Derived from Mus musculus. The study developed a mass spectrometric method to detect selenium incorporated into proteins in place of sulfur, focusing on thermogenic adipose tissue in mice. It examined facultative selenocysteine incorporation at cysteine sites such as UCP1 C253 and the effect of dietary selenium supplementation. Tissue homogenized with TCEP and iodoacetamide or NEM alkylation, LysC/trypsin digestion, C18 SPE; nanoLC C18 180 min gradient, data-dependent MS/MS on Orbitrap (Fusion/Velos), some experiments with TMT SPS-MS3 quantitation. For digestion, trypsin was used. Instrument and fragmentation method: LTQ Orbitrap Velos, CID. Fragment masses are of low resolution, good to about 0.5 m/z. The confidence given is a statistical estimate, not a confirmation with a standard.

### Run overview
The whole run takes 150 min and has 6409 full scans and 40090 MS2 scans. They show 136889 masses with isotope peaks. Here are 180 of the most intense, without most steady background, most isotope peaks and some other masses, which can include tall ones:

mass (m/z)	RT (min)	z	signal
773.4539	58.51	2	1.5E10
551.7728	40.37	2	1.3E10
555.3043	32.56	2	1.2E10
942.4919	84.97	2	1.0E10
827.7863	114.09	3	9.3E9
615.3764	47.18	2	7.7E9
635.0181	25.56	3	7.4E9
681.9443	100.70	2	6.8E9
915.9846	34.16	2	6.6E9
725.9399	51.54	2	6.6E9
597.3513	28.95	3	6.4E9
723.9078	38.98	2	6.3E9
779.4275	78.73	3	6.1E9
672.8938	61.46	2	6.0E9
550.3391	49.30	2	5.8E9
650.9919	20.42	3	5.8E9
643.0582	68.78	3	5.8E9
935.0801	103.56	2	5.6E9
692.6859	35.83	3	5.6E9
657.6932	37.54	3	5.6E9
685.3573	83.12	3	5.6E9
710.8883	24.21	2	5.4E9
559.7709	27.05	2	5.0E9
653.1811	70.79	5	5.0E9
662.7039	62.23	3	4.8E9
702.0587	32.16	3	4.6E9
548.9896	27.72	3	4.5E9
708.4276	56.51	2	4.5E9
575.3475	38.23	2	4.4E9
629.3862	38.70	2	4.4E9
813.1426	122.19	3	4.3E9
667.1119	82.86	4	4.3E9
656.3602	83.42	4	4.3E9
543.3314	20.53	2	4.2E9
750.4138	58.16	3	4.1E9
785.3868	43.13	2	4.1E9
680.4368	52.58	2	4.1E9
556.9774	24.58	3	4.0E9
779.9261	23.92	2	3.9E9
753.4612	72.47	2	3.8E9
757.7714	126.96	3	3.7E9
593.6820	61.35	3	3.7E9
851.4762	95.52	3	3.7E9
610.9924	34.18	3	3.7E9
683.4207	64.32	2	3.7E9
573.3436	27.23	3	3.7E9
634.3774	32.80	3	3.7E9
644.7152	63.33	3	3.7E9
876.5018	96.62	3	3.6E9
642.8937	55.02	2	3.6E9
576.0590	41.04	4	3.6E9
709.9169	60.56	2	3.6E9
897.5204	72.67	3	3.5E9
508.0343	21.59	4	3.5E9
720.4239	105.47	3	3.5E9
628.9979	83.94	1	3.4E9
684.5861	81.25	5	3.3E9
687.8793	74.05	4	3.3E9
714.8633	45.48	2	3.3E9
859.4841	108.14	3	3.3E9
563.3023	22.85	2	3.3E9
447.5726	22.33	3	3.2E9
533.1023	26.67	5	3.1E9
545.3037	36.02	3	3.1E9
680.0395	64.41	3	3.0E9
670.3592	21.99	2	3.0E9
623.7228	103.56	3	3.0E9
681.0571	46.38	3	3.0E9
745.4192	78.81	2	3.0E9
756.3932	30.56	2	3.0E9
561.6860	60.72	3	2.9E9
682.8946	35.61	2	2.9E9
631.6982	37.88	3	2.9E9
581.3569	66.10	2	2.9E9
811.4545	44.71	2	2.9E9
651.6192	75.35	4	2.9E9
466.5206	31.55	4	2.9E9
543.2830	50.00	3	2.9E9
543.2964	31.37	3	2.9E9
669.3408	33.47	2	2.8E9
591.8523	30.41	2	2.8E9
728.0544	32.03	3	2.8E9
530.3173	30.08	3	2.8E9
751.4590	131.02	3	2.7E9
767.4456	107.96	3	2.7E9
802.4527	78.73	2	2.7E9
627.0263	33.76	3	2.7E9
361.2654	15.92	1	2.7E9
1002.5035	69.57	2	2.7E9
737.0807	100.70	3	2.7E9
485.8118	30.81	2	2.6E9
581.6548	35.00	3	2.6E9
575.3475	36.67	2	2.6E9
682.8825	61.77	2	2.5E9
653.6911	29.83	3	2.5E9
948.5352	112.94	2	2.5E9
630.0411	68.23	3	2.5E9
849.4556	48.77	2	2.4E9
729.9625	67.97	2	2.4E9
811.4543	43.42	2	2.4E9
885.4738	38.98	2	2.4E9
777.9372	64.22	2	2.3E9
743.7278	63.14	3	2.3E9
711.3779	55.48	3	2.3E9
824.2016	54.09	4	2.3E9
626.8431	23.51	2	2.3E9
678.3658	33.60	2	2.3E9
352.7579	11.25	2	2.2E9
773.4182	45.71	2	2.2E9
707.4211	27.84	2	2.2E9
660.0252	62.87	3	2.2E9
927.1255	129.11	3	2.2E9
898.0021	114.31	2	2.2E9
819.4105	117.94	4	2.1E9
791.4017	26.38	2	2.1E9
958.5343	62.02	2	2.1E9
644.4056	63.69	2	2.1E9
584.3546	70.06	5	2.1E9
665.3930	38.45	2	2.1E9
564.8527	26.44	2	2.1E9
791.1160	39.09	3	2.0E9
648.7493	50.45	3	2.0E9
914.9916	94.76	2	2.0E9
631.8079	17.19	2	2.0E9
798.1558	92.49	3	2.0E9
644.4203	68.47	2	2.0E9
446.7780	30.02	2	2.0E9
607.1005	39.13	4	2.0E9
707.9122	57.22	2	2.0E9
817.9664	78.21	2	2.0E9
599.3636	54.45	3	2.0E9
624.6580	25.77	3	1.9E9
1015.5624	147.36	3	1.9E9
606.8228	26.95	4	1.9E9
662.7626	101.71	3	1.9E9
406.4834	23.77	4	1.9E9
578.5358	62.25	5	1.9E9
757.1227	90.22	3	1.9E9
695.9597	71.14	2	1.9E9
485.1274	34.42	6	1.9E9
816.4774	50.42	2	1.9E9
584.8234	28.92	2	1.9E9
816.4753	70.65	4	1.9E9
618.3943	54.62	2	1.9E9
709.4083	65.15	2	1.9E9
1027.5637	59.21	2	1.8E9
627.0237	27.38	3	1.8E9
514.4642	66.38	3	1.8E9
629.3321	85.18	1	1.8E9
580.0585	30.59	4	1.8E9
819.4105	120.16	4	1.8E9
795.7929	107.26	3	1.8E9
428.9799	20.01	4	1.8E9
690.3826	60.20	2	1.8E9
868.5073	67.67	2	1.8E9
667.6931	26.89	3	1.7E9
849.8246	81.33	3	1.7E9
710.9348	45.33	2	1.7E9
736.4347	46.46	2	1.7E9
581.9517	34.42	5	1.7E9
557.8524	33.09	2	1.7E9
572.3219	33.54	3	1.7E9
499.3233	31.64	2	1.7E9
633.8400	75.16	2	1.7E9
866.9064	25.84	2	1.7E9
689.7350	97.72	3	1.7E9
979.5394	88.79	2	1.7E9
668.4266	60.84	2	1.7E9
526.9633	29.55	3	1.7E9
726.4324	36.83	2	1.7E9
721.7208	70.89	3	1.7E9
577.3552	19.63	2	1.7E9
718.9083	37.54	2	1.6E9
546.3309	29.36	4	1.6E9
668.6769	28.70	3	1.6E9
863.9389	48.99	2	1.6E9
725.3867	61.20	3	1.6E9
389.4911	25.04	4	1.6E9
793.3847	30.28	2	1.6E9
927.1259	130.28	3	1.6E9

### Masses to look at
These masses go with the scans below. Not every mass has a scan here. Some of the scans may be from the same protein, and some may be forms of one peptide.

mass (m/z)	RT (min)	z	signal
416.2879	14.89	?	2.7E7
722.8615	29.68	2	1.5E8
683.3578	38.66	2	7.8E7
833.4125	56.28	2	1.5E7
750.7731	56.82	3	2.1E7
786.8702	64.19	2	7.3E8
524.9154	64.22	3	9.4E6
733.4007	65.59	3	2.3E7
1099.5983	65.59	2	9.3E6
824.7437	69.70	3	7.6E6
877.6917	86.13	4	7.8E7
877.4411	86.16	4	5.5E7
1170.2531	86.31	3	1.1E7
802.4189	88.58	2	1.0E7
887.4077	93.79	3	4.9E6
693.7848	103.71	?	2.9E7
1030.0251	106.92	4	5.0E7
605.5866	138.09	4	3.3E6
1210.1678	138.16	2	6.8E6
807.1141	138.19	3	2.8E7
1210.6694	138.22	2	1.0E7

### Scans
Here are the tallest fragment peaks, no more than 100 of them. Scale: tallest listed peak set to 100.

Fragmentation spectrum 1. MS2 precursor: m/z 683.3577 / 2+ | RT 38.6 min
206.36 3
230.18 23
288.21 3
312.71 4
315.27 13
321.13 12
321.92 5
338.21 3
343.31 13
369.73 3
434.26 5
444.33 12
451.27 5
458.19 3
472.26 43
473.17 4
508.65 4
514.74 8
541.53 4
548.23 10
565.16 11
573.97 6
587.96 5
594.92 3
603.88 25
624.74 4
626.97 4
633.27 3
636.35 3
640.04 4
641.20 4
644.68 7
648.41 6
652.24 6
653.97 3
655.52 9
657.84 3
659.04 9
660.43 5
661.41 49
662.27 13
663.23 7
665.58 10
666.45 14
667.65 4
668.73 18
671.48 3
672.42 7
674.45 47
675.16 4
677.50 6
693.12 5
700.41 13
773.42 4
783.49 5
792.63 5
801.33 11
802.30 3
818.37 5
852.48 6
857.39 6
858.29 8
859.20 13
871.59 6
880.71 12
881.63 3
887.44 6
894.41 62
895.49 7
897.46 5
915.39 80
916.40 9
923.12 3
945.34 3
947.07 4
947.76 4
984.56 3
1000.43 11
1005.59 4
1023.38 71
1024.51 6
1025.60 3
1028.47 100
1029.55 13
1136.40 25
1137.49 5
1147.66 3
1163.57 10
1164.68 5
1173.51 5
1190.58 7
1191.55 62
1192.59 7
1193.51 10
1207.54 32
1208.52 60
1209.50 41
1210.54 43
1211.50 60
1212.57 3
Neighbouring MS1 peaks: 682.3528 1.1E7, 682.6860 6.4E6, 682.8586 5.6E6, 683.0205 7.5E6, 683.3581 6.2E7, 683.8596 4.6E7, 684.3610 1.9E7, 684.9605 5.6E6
Sequence: (+229.16)-LEC(+125.05)TNLYR
Reliability: near certain
Source protein: Microtubule-actin cross-linking factor 1, isoforms 1/2/3/4 (Macf1, Q9QXZ0)
What each peak is:
| m/z | ion |
|---|---|
| 315.27 | a1 |
| 321.13 | y2-NH3 |
| 338.21 | y2 |
| 343.31 | b1 |
| 434.26 | y3-NH3 |
| 444.33 | a2 |
| 451.27 | y3 |
| 472.26 | b2 |
| 473.17 | b2 isotope |
| 548.23 | y4-NH3 |
| 565.16 | y4 |
| 648.41 | y5-H2O |
| 666.45 | y5 |
| 672.42 | a3 |
| 674.45 | p-H2O^2 |
| 700.41 | b3 |
| 773.42 | a4 |
| 801.33 | b4 |
| 802.30 | b4 isotope |
| 887.44 | a5 |
| 894.41 | y6 |
| 895.49 | y6 isotope |
| 897.46 | b5-H2O |
| 915.39 | b5 |
| 916.40 | b5 isotope |
| 1023.38 | y7 |
| 1024.51 | y7 isotope |
| 1028.47 | b6 |
| 1029.55 | b6 isotope |
| 1163.57 | a7 |
| 1173.51 | b7-H2O |
| 1191.55 | b7 |
| 1192.59 | b7 isotope |

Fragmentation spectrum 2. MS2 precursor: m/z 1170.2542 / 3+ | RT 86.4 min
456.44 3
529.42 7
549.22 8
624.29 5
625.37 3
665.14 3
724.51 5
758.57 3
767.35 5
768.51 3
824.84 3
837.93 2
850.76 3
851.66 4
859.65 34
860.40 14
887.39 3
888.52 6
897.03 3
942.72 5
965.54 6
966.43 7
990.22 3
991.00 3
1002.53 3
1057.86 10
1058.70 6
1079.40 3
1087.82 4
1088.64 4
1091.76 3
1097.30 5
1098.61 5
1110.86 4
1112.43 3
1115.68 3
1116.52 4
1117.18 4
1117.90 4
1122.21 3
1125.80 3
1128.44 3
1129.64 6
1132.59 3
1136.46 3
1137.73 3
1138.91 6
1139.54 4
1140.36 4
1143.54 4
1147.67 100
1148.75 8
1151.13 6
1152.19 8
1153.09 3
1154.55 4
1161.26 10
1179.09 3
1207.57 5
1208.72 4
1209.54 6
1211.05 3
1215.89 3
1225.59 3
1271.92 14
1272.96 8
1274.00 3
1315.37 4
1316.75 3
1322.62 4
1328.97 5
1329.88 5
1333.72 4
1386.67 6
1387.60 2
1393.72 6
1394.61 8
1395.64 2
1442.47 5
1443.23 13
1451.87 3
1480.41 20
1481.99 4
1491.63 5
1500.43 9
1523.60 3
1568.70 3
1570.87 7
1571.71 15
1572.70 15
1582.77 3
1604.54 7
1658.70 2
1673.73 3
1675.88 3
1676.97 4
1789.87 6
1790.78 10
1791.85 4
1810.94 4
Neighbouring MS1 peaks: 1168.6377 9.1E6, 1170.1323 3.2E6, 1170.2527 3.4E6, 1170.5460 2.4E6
Sequence: (+229.16)-AAHDLLDIEGEPALDC(+125.05)RPIQETTDSISSR picked at isotope +2
Reliability: likely
Other contenders: (+229.16)-AAHDLLDIEGEPALDC(+125.05)RPIQ(+0.98)ETTDSISSR picked at isotope +1 [long shot]
Deamidation and a 13C precursor both add about 1 Da.
Source protein: Microtubule-actin cross-linking factor 1, isoforms 1/2/3/4 (Macf1, Q9QXZ0)
What each peak is, assuming the first:
| m/z | ion |
|---|---|
| 549.22 | y5 |
| 624.29 | b4 |
| 625.37 | b4 isotope |
| 859.65 | y14^2 |
| 965.54 | b7 |
| 1057.86 | y18^2 |
| 1122.21 | y19^2 |
| 1207.57 | b9 |
| 1208.72 | b9 isotope |
| 1271.92 | y22^2 |
| 1333.72 | y12 |
| 1393.72 | b11 |
| 1571.71 | b26-NH3^2 |
| 1789.87 | b15 |

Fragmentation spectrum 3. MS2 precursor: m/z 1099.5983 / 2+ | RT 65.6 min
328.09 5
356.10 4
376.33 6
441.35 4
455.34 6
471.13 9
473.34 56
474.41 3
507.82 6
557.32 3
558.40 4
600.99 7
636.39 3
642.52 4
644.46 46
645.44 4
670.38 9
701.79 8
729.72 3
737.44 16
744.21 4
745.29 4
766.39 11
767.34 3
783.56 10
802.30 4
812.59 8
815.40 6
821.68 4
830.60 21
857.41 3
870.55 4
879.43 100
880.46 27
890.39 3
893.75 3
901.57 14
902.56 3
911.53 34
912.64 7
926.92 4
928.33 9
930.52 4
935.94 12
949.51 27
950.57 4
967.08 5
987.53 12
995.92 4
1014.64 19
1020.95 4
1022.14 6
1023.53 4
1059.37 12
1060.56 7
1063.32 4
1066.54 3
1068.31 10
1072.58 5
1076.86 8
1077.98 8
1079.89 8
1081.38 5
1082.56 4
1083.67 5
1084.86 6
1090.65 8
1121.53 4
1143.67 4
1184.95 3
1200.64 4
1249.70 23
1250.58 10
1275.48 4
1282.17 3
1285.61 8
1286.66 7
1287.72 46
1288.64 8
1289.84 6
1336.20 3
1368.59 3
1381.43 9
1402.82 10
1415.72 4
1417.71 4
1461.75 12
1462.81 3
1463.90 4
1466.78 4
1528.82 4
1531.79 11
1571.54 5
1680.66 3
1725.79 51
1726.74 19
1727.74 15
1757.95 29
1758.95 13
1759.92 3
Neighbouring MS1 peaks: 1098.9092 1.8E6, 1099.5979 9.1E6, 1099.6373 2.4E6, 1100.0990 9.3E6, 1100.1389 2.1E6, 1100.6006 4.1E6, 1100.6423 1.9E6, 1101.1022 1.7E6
Sequence: C(+125.05)VLPEEDSGELAK(+229.16)PK(+229.16)
Reliability: near certain
Source protein: Serine-threonine kinase receptor-associated protein (Strap, Q9Z1Z2)
What each peak is:
| m/z | ion |
|---|---|
| 328.09 | b2 |
| 376.33 | y1 |
| 455.34 | y2-H2O |
| 473.34 | y2 |
| 474.41 | y2 isotope |
| 600.99 | y7^2 |
| 644.46 | y8^2 |
| 701.79 | y9^2 |
| 766.39 | y10^2 |
| 812.59 | y3-H2O |
| 830.60 | y3 |
| 879.43 | y12^2 |
| 901.57 | y4 |
| 902.56 | y4 isotope |
| 911.53 | b7 |
| 912.64 | b7 isotope |
| 935.94 | y13^2 |
| 1014.64 | y5 |
| 1090.65 | p-H2O^2 |
| 1143.67 | y6 |
| 1200.64 | y7 |
| 1287.72 | y8 |
| 1288.64 | y8 isotope |
| 1368.59 | b12 |
| 1402.82 | y9 |
| 1531.79 | y10 |
| 1725.79 | b13 |
| 1726.74 | b13 isotope |
| 1757.95 | y12 |
| 1758.95 | y12 isotope |

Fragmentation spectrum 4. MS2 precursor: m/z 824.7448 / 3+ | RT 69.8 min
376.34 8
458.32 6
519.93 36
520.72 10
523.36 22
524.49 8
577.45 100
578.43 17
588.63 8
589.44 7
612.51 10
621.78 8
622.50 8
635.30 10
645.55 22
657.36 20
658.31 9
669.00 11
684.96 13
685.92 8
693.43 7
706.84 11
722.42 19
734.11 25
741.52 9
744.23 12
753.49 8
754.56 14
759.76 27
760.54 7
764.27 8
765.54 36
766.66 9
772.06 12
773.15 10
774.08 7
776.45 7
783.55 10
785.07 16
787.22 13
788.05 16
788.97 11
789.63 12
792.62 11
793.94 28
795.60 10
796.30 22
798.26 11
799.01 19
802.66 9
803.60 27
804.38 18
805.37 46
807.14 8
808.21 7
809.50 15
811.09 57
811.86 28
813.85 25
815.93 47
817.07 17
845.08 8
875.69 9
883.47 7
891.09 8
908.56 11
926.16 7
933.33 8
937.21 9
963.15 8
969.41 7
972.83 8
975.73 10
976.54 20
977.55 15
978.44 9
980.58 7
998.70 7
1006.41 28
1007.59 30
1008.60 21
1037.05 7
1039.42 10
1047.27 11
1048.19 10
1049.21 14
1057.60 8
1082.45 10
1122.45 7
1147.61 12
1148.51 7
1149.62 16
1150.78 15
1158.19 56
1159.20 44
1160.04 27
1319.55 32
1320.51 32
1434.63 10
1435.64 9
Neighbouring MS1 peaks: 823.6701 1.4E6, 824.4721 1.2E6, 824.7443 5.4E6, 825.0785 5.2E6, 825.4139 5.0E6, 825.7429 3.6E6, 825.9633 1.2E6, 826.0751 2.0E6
Sequence: (+229.16)-C(+125.05)AQYWPTDDREMVFK(+229.16)
Reliability: near certain
Source protein: Tyrosine-protein phosphatase non-receptor type 2 (Ptpn2, Q06180)
What each peak is:
| m/z | ion |
|---|---|
| 376.34 | y1 |
| 458.32 | b1 |
| 519.93 | y6^2 |
| 523.36 | y2 |
| 524.49 | y2 isotope |
| 577.45 | y7^2 |
| 622.50 | y3 |
| 657.36 | b3 |
| 658.31 | b3 isotope |
| 734.11 | y10^2 |
| 753.49 | y4 |
| 908.56 | y12^2 |
| 926.16 | b12^2 |
| 972.83 | y13^2 |
| 975.73 | b13^2 |
| 1006.41 | b5 |
| 1049.21 | b14^2 |
| 1319.55 | b8 |
| 1320.51 | b8 isotope |
| 1434.63 | b9 |
| 1435.64 | b9 isotope |

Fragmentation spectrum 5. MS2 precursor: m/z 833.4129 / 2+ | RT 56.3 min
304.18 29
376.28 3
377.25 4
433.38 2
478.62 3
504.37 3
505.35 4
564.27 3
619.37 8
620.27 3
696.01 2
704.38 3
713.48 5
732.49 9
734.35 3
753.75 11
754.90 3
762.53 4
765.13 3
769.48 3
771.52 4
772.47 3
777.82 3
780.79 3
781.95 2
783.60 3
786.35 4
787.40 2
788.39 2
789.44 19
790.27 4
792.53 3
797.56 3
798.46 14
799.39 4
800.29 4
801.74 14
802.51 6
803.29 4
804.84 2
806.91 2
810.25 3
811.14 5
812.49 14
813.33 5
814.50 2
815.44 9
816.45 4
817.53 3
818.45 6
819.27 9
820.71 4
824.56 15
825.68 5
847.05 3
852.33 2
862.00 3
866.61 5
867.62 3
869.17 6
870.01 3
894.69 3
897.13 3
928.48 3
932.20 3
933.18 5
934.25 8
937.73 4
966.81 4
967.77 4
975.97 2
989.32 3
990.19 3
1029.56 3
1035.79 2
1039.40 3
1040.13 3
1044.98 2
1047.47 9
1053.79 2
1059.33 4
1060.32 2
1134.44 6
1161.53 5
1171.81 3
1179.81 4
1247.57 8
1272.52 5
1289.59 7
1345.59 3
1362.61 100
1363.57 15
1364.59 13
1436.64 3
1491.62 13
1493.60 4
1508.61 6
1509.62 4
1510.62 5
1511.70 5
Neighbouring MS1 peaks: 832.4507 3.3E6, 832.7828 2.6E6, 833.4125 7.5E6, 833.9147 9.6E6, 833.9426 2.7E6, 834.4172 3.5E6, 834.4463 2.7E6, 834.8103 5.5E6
Sequence: (+229.16)-FQNLSC(+125.05)SLDER
Reliability: near certain
Source protein: Microtubule-actin cross-linking factor 1, isoforms 1/2/3/4 (Macf1, Q9QXZ0)
What each peak is:
| m/z | ion |
|---|---|
| 304.18 | y2 |
| 377.25 | b1 |
| 505.35 | b2 |
| 704.38 | a4 |
| 732.49 | b4 |
| 819.27 | b5 |
| 824.56 | p-H2O^2 |
| 934.25 | y7 |
| 1047.47 | y8 or b6 |
| 1134.44 | b7 |
| 1161.53 | y9 |
| 1247.57 | b8 |
| 1272.52 | y10-NH3 |
| 1289.59 | y10 |
| 1345.59 | b9-NH3 |
| 1362.61 | b9 |
| 1363.57 | b9 isotope |
| 1491.62 | b10 |

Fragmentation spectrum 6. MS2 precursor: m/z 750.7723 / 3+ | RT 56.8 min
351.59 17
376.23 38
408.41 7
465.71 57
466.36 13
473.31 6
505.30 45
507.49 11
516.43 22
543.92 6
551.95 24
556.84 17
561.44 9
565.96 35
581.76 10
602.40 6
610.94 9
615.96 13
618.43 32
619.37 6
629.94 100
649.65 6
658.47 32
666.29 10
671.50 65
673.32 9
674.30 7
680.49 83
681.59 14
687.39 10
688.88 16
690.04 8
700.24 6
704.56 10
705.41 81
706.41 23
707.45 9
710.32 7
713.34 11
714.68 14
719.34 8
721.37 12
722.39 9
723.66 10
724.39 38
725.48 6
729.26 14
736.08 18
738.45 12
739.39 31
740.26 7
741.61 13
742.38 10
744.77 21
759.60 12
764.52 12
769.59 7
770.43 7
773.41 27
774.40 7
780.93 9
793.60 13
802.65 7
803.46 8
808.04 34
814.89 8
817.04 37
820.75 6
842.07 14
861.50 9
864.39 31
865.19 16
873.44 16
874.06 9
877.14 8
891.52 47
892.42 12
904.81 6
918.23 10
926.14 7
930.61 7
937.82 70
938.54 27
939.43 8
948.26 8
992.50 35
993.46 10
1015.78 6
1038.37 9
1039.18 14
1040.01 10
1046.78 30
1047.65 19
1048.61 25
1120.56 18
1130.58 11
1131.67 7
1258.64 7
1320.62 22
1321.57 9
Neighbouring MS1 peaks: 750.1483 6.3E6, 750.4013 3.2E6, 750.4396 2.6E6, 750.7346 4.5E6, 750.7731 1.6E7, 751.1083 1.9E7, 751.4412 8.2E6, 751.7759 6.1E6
Sequence: (+229.16)-K(+229.16)DLDTVQTWSLEK(+229.16)
Reliability: near certain
Source protein: Microtubule-actin cross-linking factor 1, isoforms 1/2/3/4 (Macf1, Q9QXZ0)
What each peak is:
| m/z | ion |
|---|---|
| 376.23 | y1 |
| 408.41 | b3^2 |
| 465.71 | b4^2 |
| 505.30 | y2 |
| 516.43 | b5^2 |
| 556.84 | b6-H2O^2 |
| 565.96 | b6^2 |
| 618.43 | y3 |
| 619.37 | y3 isotope |
| 629.94 | b7^2 |
| 671.50 | b8-H2O^2 |
| 680.49 | b8^2 |
| 687.39 | y4-H2O |
| 705.41 | y4 |
| 706.41 | y4 isotope |
| 744.77 | p-H2O^3 |
| 764.52 | b9-H2O^2 |
| 773.41 | b9^2 |
| 808.04 | b10-H2O^2 |
| 817.04 | b10^2 |
| 873.44 | b11^2 or y5-H2O |
| 891.52 | y5 |
| 892.42 | y5 isotope |
| 930.61 | b4 |
| 937.82 | b12^2 |
| 992.50 | y6 |
| 993.46 | y6 isotope |
| 1120.56 | y7 |
| 1130.58 | b6 |
| 1131.67 | b6 isotope |
| 1258.64 | b7 |
| 1320.62 | y9 |
| 1321.57 | y9 isotope |

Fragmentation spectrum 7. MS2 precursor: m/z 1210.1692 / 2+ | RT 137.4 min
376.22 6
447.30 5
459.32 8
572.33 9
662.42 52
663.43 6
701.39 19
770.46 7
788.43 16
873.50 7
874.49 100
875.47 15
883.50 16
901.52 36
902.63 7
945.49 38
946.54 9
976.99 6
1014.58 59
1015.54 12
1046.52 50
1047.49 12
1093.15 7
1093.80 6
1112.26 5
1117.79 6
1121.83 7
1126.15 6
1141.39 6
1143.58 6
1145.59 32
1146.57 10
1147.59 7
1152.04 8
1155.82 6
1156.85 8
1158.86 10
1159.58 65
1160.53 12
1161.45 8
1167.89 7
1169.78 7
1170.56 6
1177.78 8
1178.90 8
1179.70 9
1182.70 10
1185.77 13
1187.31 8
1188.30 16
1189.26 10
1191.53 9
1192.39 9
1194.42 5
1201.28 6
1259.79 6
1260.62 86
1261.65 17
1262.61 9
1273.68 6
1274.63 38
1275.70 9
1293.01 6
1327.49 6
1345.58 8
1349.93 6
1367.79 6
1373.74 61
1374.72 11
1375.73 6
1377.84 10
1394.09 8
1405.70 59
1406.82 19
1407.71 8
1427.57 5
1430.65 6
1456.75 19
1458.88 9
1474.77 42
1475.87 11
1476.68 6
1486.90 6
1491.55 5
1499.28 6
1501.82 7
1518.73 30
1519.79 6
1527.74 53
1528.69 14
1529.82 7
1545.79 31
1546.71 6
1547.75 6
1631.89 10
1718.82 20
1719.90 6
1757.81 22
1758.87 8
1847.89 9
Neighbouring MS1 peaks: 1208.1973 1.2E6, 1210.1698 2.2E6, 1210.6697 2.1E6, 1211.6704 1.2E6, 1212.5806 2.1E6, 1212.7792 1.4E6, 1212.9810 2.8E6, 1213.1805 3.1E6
Sequence: (+229.16)-GTALESLIMDITAPDSQAK(+229.16)
Reliability: near certain
Source protein: Microtubule-actin cross-linking factor 1, isoforms 1/2/3/4 (Macf1, Q9QXZ0)
What each peak is:
| m/z | ion |
|---|---|
| 376.22 | y1 |
| 447.30 | y2 |
| 459.32 | b3 |
| 572.33 | b4 |
| 662.42 | y4 |
| 663.43 | y4 isotope |
| 701.39 | b5 |
| 770.46 | b6-H2O |
| 788.43 | b6 |
| 873.50 | a7 |
| 874.49 | y6 |
| 875.47 | y6 isotope |
| 883.50 | b7-H2O |
| 901.52 | b7 |
| 902.63 | b7 isotope |
| 945.49 | y7 |
| 946.54 | y7 isotope |
| 1014.58 | b8 |
| 1015.54 | b8 isotope |
| 1046.52 | y8 |
| 1047.49 | y8 isotope |
| 1145.59 | b9 |
| 1146.57 | b9 isotope |
| 1159.58 | y9 |
| 1160.53 | y9 isotope |
| 1201.28 | p-H2O^2 |
| 1260.62 | b10 |
| 1261.65 | b10 isotope |
| 1274.63 | y10 |
| 1275.70 | y10 isotope |
| 1373.74 | b11 |
| 1374.72 | b11 isotope |
| 1405.70 | y11 |
| 1406.82 | y11 isotope |
| 1456.75 | b12-H2O |
| 1474.77 | b12 |
| 1475.87 | b12 isotope |
| 1501.82 | y12-NH3 |
| 1518.73 | y12 |
| 1519.79 | y12 isotope |
| 1527.74 | b13-H2O |
| 1528.69 | b13-H2O isotope |
| 1545.79 | b13 |
| 1546.71 | b13 isotope |
| 1631.89 | y13 |
| 1718.82 | y14 |
| 1719.90 | y14 isotope |
| 1757.81 | b15 |
| 1758.87 | b15 isotope |
| 1847.89 | y15 |

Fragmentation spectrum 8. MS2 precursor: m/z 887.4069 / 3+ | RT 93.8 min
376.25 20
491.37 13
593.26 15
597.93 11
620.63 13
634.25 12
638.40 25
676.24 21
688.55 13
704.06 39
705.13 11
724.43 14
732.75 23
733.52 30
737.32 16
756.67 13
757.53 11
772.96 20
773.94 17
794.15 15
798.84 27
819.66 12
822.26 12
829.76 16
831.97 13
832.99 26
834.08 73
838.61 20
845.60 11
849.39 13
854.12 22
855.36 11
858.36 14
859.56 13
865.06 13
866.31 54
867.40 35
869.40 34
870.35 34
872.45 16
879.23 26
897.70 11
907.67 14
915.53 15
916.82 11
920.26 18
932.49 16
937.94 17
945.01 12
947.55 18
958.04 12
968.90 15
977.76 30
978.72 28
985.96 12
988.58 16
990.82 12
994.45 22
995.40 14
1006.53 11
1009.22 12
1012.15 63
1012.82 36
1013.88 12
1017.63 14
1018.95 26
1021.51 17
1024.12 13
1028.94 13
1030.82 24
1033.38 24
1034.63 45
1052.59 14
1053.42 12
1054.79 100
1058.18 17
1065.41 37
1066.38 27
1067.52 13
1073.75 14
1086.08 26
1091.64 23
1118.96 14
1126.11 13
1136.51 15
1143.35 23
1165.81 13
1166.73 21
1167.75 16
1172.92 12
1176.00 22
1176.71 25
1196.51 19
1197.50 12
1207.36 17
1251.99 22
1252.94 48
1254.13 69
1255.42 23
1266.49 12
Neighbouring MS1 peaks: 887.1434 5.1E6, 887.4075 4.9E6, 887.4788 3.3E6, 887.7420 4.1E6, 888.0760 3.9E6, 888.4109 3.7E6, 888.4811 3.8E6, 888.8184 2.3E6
Sequence: (+229.16)-ETM(+15.99)C(+125.05)SSMNPIMAQC(+125.05)FDK(+229.16)
Reliability: very likely
Other contenders: (+229.16)-ETMC(+125.05)SSM(+15.99)NPIMAQC(+125.05)FDK(+229.16) [long shot]
Too few site-determining ions to place the modification firmly.
Source protein: Unconventional myosin-Ic (Myo1c, Q9WTI7)
What each peak is, assuming the first:
| m/z | ion |
|---|---|
| 376.25 | y1 |
| 491.37 | y2 |
| 638.40 | y3 |
| 676.24 | b9^2 |
| 704.06 | y9^2 |
| 732.75 | b10^2 |
| 834.08 | b12^2 |
| 866.31 | y4 |
| 867.40 | y4 isotope |
| 870.35 | y12^2 |
| 994.45 | y5 |
| 995.40 | y5 isotope |
| 1009.22 | b6 |
| 1012.15 | b14^2 |
| 1065.41 | y6 |
| 1066.38 | y6 isotope |
| 1196.51 | y7 |
| 1197.50 | y7 isotope |

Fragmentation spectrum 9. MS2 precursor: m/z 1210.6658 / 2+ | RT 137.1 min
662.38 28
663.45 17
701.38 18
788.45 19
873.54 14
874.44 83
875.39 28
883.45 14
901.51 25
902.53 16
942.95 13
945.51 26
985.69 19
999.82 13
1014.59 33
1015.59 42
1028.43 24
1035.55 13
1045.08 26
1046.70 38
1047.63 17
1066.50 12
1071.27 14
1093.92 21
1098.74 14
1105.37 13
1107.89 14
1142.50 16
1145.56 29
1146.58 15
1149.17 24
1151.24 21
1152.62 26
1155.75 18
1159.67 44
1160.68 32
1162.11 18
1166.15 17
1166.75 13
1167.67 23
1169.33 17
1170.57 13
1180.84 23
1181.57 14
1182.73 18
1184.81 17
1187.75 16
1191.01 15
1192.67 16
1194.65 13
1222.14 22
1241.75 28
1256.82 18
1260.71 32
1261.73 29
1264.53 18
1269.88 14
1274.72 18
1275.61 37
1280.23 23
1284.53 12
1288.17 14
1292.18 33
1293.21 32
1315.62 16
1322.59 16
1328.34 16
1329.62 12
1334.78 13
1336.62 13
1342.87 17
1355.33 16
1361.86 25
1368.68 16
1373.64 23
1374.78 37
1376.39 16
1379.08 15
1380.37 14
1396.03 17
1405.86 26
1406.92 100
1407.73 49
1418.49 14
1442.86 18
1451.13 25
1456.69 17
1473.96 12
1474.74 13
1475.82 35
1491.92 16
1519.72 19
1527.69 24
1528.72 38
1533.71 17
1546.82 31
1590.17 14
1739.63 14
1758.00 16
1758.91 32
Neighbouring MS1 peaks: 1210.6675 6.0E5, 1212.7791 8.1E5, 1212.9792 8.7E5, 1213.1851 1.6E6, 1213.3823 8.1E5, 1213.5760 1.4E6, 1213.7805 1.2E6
Sequence: (+229.16)-GTALESLIMDITAPDSQAK(+229.16) picked at isotope +1
Reliability: near certain
Source protein: Microtubule-actin cross-linking factor 1, isoforms 1/2/3/4 (Macf1, Q9QXZ0)
What each peak is:
| m/z | ion |
|---|---|
| 662.38 | y4 |
| 701.38 | b5 |
| 788.45 | b6 |
| 873.54 | a7 |
| 874.44 | y6 |
| 875.39 | y6 isotope |
| 883.45 | b7-H2O |
| 901.51 | b7 |
| 902.53 | b7 isotope |
| 945.51 | y7 |
| 1014.59 | b8 |
| 1046.70 | y8 |
| 1047.63 | y8 isotope |
| 1145.56 | b9 |
| 1146.58 | b9 isotope |
| 1159.67 | y9 |
| 1160.68 | y9 isotope |
| 1260.71 | b10 |
| 1261.73 | b10 isotope |
| 1274.72 | y10 |
| 1405.86 | y11 |
| 1474.74 | b12 |
| 1758.00 | b15 |

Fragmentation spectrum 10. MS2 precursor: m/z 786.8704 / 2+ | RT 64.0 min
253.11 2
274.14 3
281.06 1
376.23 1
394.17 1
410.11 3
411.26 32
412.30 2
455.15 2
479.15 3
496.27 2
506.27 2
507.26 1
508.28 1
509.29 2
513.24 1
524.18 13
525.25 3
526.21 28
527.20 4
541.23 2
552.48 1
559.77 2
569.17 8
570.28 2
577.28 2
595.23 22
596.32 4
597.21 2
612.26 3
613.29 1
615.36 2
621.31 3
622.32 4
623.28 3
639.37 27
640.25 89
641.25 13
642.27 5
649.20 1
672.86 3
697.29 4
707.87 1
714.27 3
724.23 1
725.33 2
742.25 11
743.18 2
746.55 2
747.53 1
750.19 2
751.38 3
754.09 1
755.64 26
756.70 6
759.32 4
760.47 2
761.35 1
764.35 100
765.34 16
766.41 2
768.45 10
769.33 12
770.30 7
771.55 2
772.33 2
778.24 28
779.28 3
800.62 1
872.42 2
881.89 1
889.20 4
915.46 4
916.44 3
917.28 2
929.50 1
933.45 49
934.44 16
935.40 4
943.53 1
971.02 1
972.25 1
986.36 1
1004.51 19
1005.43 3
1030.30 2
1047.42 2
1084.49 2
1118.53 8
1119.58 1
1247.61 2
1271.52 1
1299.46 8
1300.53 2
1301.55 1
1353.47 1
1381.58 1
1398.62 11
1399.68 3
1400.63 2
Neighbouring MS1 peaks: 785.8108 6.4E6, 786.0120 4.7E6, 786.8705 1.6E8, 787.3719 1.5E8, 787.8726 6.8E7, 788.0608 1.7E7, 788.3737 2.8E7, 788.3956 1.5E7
Sequence: C(+125.05)PENAFFLDHVR
Reliability: near certain
Source protein: Unconventional myosin-Ic (Myo1c, Q9WTI7)
What each peak is:
| m/z | ion |
|---|---|
| 274.14 | y2 |
| 411.26 | y3 |
| 412.30 | y3 isotope |
| 455.15 | b3 |
| 509.29 | y4-NH3 |
| 526.21 | y4 |
| 527.20 | y4 isotope |
| 541.23 | a4 |
| 569.17 | b4 |
| 570.28 | b4 isotope |
| 612.26 | a5 |
| 621.31 | y5-H2O |
| 639.37 | y5 |
| 640.25 | b5 |
| 641.25 | b5 isotope |
| 672.86 | y11^2 |
| 759.32 | a6 |
| 768.45 | y6-H2O |
| 769.33 | y6-NH3 or b6-H2O |
| 915.46 | y7-H2O |
| 933.45 | y7 |
| 1004.51 | y8 |
| 1005.43 | y8 isotope |
| 1047.42 | b8 |
| 1118.53 | y9 |
| 1119.58 | y9 isotope |
| 1299.46 | b10 |
| 1300.53 | b10 isotope |
| 1398.62 | b11 |
| 1399.68 | b11 isotope |

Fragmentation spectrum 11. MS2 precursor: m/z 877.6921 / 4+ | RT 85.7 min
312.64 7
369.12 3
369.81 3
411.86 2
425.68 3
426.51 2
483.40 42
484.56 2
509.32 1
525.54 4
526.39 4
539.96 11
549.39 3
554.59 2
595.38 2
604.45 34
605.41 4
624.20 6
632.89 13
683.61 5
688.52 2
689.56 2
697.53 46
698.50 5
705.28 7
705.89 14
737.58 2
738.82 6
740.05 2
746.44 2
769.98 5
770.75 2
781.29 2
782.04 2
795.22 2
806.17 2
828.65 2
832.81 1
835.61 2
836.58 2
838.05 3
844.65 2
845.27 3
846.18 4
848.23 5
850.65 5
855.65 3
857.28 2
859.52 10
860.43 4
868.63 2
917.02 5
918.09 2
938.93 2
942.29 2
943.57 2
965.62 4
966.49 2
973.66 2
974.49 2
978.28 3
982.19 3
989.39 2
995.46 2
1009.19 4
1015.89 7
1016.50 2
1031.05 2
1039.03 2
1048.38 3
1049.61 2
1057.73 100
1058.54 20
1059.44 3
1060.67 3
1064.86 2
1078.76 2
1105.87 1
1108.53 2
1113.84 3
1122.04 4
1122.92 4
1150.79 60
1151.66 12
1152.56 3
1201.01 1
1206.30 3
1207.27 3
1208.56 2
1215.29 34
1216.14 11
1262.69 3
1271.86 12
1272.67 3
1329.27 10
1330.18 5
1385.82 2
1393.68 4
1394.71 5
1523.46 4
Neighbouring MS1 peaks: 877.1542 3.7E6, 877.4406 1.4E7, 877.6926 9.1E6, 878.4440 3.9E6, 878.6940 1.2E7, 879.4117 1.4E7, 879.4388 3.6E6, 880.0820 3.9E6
Sequence: (+229.16)-AAHDLLDIEGEPALDC(+125.05)RPIQETTDSISSR picked at isotope +1
Reliability: near certain
Source protein: Microtubule-actin cross-linking factor 1, isoforms 1/2/3/4 (Macf1, Q9QXZ0)
What each peak is:
| m/z | ion |
|---|---|
| 483.40 | b7^2 |
| 539.96 | b8^2 |
| 549.39 | y5 |
| 604.45 | b9^2 |
| 624.20 | b4 |
| 632.89 | b10^2 |
| 697.53 | b11^2 |
| 859.52 | y14^2 |
| 917.02 | y15^2 |
| 965.62 | b7 |
| 966.49 | b7 isotope |
| 973.66 | y16^2 |
| 1057.73 | y18^2 |
| 1122.04 | y19^2 |
| 1150.79 | y20^2 |
| 1215.29 | y21^2 |
| 1271.86 | y22^2 |
| 1329.27 | y23^2 |
| 1385.82 | y24^2 |
| 1393.68 | b11 |
| 1523.46 | b25^2 |

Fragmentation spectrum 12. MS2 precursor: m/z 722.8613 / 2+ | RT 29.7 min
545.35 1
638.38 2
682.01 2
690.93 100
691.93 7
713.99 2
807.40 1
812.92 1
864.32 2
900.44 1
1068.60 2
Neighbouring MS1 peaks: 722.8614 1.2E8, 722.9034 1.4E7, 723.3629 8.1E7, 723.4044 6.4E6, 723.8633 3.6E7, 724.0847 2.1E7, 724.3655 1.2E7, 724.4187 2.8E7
Sequence: (+229.16)-M(+15.99)GFPEAASSFR
Reliability: very likely
Source protein: Sterol carrier protein 2 (Scp2, P32020)
What each peak is:
| m/z | ion |
|---|---|
| 713.99 | p-H2O^2 |
| 807.40 | b5 |
| 864.32 | y8 |

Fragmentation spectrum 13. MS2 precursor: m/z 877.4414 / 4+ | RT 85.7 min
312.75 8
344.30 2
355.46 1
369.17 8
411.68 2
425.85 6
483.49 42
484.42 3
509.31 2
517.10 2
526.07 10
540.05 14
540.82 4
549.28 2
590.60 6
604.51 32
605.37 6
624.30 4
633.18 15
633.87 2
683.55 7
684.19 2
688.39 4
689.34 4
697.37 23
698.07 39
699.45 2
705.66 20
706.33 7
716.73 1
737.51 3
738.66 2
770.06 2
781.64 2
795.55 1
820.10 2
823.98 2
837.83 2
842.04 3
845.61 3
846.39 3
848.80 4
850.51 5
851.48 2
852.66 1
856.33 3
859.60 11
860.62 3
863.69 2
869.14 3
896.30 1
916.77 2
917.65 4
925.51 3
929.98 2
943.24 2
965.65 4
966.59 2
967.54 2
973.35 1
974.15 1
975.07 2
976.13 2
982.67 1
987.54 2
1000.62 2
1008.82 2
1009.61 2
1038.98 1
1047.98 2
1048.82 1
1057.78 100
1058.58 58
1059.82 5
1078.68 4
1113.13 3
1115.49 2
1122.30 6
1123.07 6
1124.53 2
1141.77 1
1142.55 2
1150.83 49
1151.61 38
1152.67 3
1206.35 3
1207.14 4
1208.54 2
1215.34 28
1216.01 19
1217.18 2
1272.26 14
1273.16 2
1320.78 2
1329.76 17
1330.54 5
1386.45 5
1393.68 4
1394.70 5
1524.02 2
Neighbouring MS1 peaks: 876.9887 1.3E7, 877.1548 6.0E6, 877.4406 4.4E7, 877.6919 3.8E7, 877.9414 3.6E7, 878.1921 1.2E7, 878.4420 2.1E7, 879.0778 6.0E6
Sequence: (+229.16)-AAHDLLDIEGEPALDC(+125.05)RPIQETTDSISSR
Reliability: near certain
Source protein: Microtubule-actin cross-linking factor 1, isoforms 1/2/3/4 (Macf1, Q9QXZ0)
What each peak is:
| m/z | ion |
|---|---|
| 312.75 | b4^2 |
| 369.17 | b5^2 |
| 425.85 | b6^2 |
| 483.49 | b7^2 |
| 540.05 | b8^2 |
| 604.51 | b9^2 |
| 624.30 | b4 |
| 633.18 | b10^2 |
| 697.37 | b11^2 |
| 705.66 | y18^3 |
| 737.51 | b5 |
| 738.66 | b5 isotope |
| 850.51 | b6 |
| 851.48 | b6 isotope |
| 859.60 | y14^2 |
| 965.65 | b7 |
| 966.59 | b7 isotope |
| 1057.78 | y18^2 |
| 1078.68 | b8 |
| 1122.30 | y19^2 |
| 1150.83 | y20^2 |
| 1215.34 | y21^2 |
| 1393.68 | b11 |

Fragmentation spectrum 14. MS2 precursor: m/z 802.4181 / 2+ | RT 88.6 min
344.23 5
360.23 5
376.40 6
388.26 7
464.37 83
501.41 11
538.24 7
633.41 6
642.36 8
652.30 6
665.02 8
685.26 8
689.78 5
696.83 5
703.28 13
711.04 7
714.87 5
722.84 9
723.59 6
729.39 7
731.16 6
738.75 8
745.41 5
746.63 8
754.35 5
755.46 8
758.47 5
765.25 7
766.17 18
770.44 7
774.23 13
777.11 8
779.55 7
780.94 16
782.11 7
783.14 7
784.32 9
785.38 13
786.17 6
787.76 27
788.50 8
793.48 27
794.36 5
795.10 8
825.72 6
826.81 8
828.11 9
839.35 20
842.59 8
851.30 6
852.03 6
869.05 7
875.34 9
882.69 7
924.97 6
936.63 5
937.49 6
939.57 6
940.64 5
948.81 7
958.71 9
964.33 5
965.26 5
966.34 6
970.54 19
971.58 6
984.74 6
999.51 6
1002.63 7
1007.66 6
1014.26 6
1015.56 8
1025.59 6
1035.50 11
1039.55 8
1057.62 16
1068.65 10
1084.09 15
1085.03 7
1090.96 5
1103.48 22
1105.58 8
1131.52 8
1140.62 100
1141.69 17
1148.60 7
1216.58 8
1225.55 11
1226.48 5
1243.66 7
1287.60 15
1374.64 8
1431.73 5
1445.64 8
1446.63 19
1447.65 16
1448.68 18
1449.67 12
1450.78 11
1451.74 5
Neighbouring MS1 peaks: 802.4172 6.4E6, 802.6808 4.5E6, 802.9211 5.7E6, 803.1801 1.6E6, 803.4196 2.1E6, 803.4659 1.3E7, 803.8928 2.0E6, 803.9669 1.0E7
Sequence: (+229.16)-SAIC(+125.05)IQSWWR
Reliability: very likely
Source protein: Unconventional myosin-Ic (Myo1c, Q9WTI7)
What each peak is:
| m/z | ion |
|---|---|
| 344.23 | y2-NH3 |
| 360.23 | a2 |
| 388.26 | b2 |
| 501.41 | b3 |
| 729.39 | b4 |
| 745.41 | y5-NH3 |
| 793.48 | p-H2O^2 |
| 842.59 | b5 |
| 875.34 | y6 |
| 970.54 | b6 |
| 971.58 | b6 isotope |
| 1039.55 | b7-H2O |
| 1057.62 | b7 |
| 1103.48 | y7 |
| 1216.58 | y8 |
| 1225.55 | b8-H2O |
| 1226.48 | b8-H2O isotope |
| 1243.66 | b8 |
| 1287.60 | y9 |

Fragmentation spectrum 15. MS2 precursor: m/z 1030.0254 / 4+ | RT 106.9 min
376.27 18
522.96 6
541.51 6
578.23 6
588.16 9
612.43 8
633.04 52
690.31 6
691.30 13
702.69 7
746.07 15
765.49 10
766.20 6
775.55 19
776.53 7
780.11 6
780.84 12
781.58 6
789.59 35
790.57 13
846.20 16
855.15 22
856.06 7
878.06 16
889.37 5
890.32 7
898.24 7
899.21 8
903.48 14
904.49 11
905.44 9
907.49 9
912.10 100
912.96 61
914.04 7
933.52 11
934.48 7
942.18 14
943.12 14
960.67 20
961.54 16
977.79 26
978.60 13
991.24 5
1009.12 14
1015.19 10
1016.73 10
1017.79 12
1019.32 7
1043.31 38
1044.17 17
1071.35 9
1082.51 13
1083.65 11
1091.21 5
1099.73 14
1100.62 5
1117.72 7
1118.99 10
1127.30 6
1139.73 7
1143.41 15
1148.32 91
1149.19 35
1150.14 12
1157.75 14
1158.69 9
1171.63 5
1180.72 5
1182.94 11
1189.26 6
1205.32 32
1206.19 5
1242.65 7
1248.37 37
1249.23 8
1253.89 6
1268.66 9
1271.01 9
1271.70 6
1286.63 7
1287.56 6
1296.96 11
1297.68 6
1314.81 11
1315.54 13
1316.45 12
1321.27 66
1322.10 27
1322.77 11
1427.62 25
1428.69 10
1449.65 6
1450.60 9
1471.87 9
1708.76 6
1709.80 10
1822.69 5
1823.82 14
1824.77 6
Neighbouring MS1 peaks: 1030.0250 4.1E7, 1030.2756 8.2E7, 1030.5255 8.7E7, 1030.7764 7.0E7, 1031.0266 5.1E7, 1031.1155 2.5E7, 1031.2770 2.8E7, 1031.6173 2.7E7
Sequence: (+229.16)-NLK(+229.16)ETMC(+125.05)SSMNPIMAQC(+125.05)FDK(+229.16)SELSDK(+229.16)
Reliability: near certain
Source protein: Unconventional myosin-Ic (Myo1c, Q9WTI7)
What each peak is:
| m/z | ion |
|---|---|
| 588.16 | b6^2 |
| 633.04 | y7^2 |
| 691.30 | y4 |
| 765.49 | y15^3 |
| 789.59 | b9^2 |
| 912.10 | b11^2 |
| 943.12 | b4 |
| 1016.73 | b13^2 |
| 1043.31 | y13^2 |
| 1082.51 | b14^2 |
| 1099.73 | y14^2 or b21^3 |
| 1117.72 | b15^2 |
| 1148.32 | y15^2 |
| 1205.32 | y16^2 |
| 1471.87 | y20^2 |
| 1822.69 | b11 |

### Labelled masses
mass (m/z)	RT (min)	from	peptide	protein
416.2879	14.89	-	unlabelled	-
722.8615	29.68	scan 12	(+229.16)-M(+15.99)GFPEAASSFR	Scp2
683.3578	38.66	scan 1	(+229.16)-LEC(+125.05)TNLYR	Macf1
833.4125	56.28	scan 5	(+229.16)-FQNLSC(+125.05)SLDER	Macf1
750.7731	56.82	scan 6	(+229.16)-K(+229.16)DLDTVQTWSLEK(+229.16)	Macf1
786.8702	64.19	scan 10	C(+125.05)PENAFFLDHVR	Myo1c
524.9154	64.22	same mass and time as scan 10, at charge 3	C(+125.05)PENAFFLDHVR	Myo1c
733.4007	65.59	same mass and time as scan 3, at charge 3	C(+125.05)VLPEEDSGELAK(+229.16)PK(+229.16)	Strap
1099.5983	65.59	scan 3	C(+125.05)VLPEEDSGELAK(+229.16)PK(+229.16)	Strap
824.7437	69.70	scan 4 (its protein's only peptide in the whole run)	(+229.16)-C(+125.05)AQYWPTDDREMVFK(+229.16)	Ptpn2 (rests on one peptide)
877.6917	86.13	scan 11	(+229.16)-AAHDLLDIEGEPALDC(+125.05)RPIQETTDSISSR picked at isotope +1	Macf1
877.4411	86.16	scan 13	(+229.16)-AAHDLLDIEGEPALDC(+125.05)RPIQETTDSISSR	Macf1
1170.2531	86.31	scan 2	(+229.16)-AAHDLLDIEGEPALDC(+125.05)RPIQETTDSISSR picked at isotope +2 (uncertain)	Macf1
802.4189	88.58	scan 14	(+229.16)-SAIC(+125.05)IQSWWR	Myo1c
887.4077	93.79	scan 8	(+229.16)-ETM(+15.99)C(+125.05)SSMNPIMAQC(+125.05)FDK(+229.16) (site uncertain)	Myo1c
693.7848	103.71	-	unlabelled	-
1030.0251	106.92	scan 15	(+229.16)-NLK(+229.16)ETMC(+125.05)SSMNPIMAQC(+125.05)FDK(+229.16)SELSDK(+229.16)	Myo1c
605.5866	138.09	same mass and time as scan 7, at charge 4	(+229.16)-GTALESLIMDITAPDSQAK(+229.16)	Macf1
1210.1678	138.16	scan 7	(+229.16)-GTALESLIMDITAPDSQAK(+229.16)	Macf1
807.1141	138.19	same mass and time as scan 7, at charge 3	(+229.16)-GTALESLIMDITAPDSQAK(+229.16)	Macf1
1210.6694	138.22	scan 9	(+229.16)-GTALESLIMDITAPDSQAK(+229.16) picked at isotope +1	Macf1

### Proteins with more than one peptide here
- Scans 1, 2, 5, 6, 7, 9, 11 and 13: 5 peptides of Microtubule-actin cross-linking factor 1, isoforms 1/2/3/4 (Macf1, Q9QXZ0). These scans cover residues 521-528, 965-977, 4026-4065 and 4352-4370 of its 7354 residues.
- Scans 8, 10, 14 and 15: 4 peptides of Unconventional myosin-Ic (Myo1c, Q9WTI7). These scans cover residues 569-594, 760-769 and 802-813 of its 1063 residues.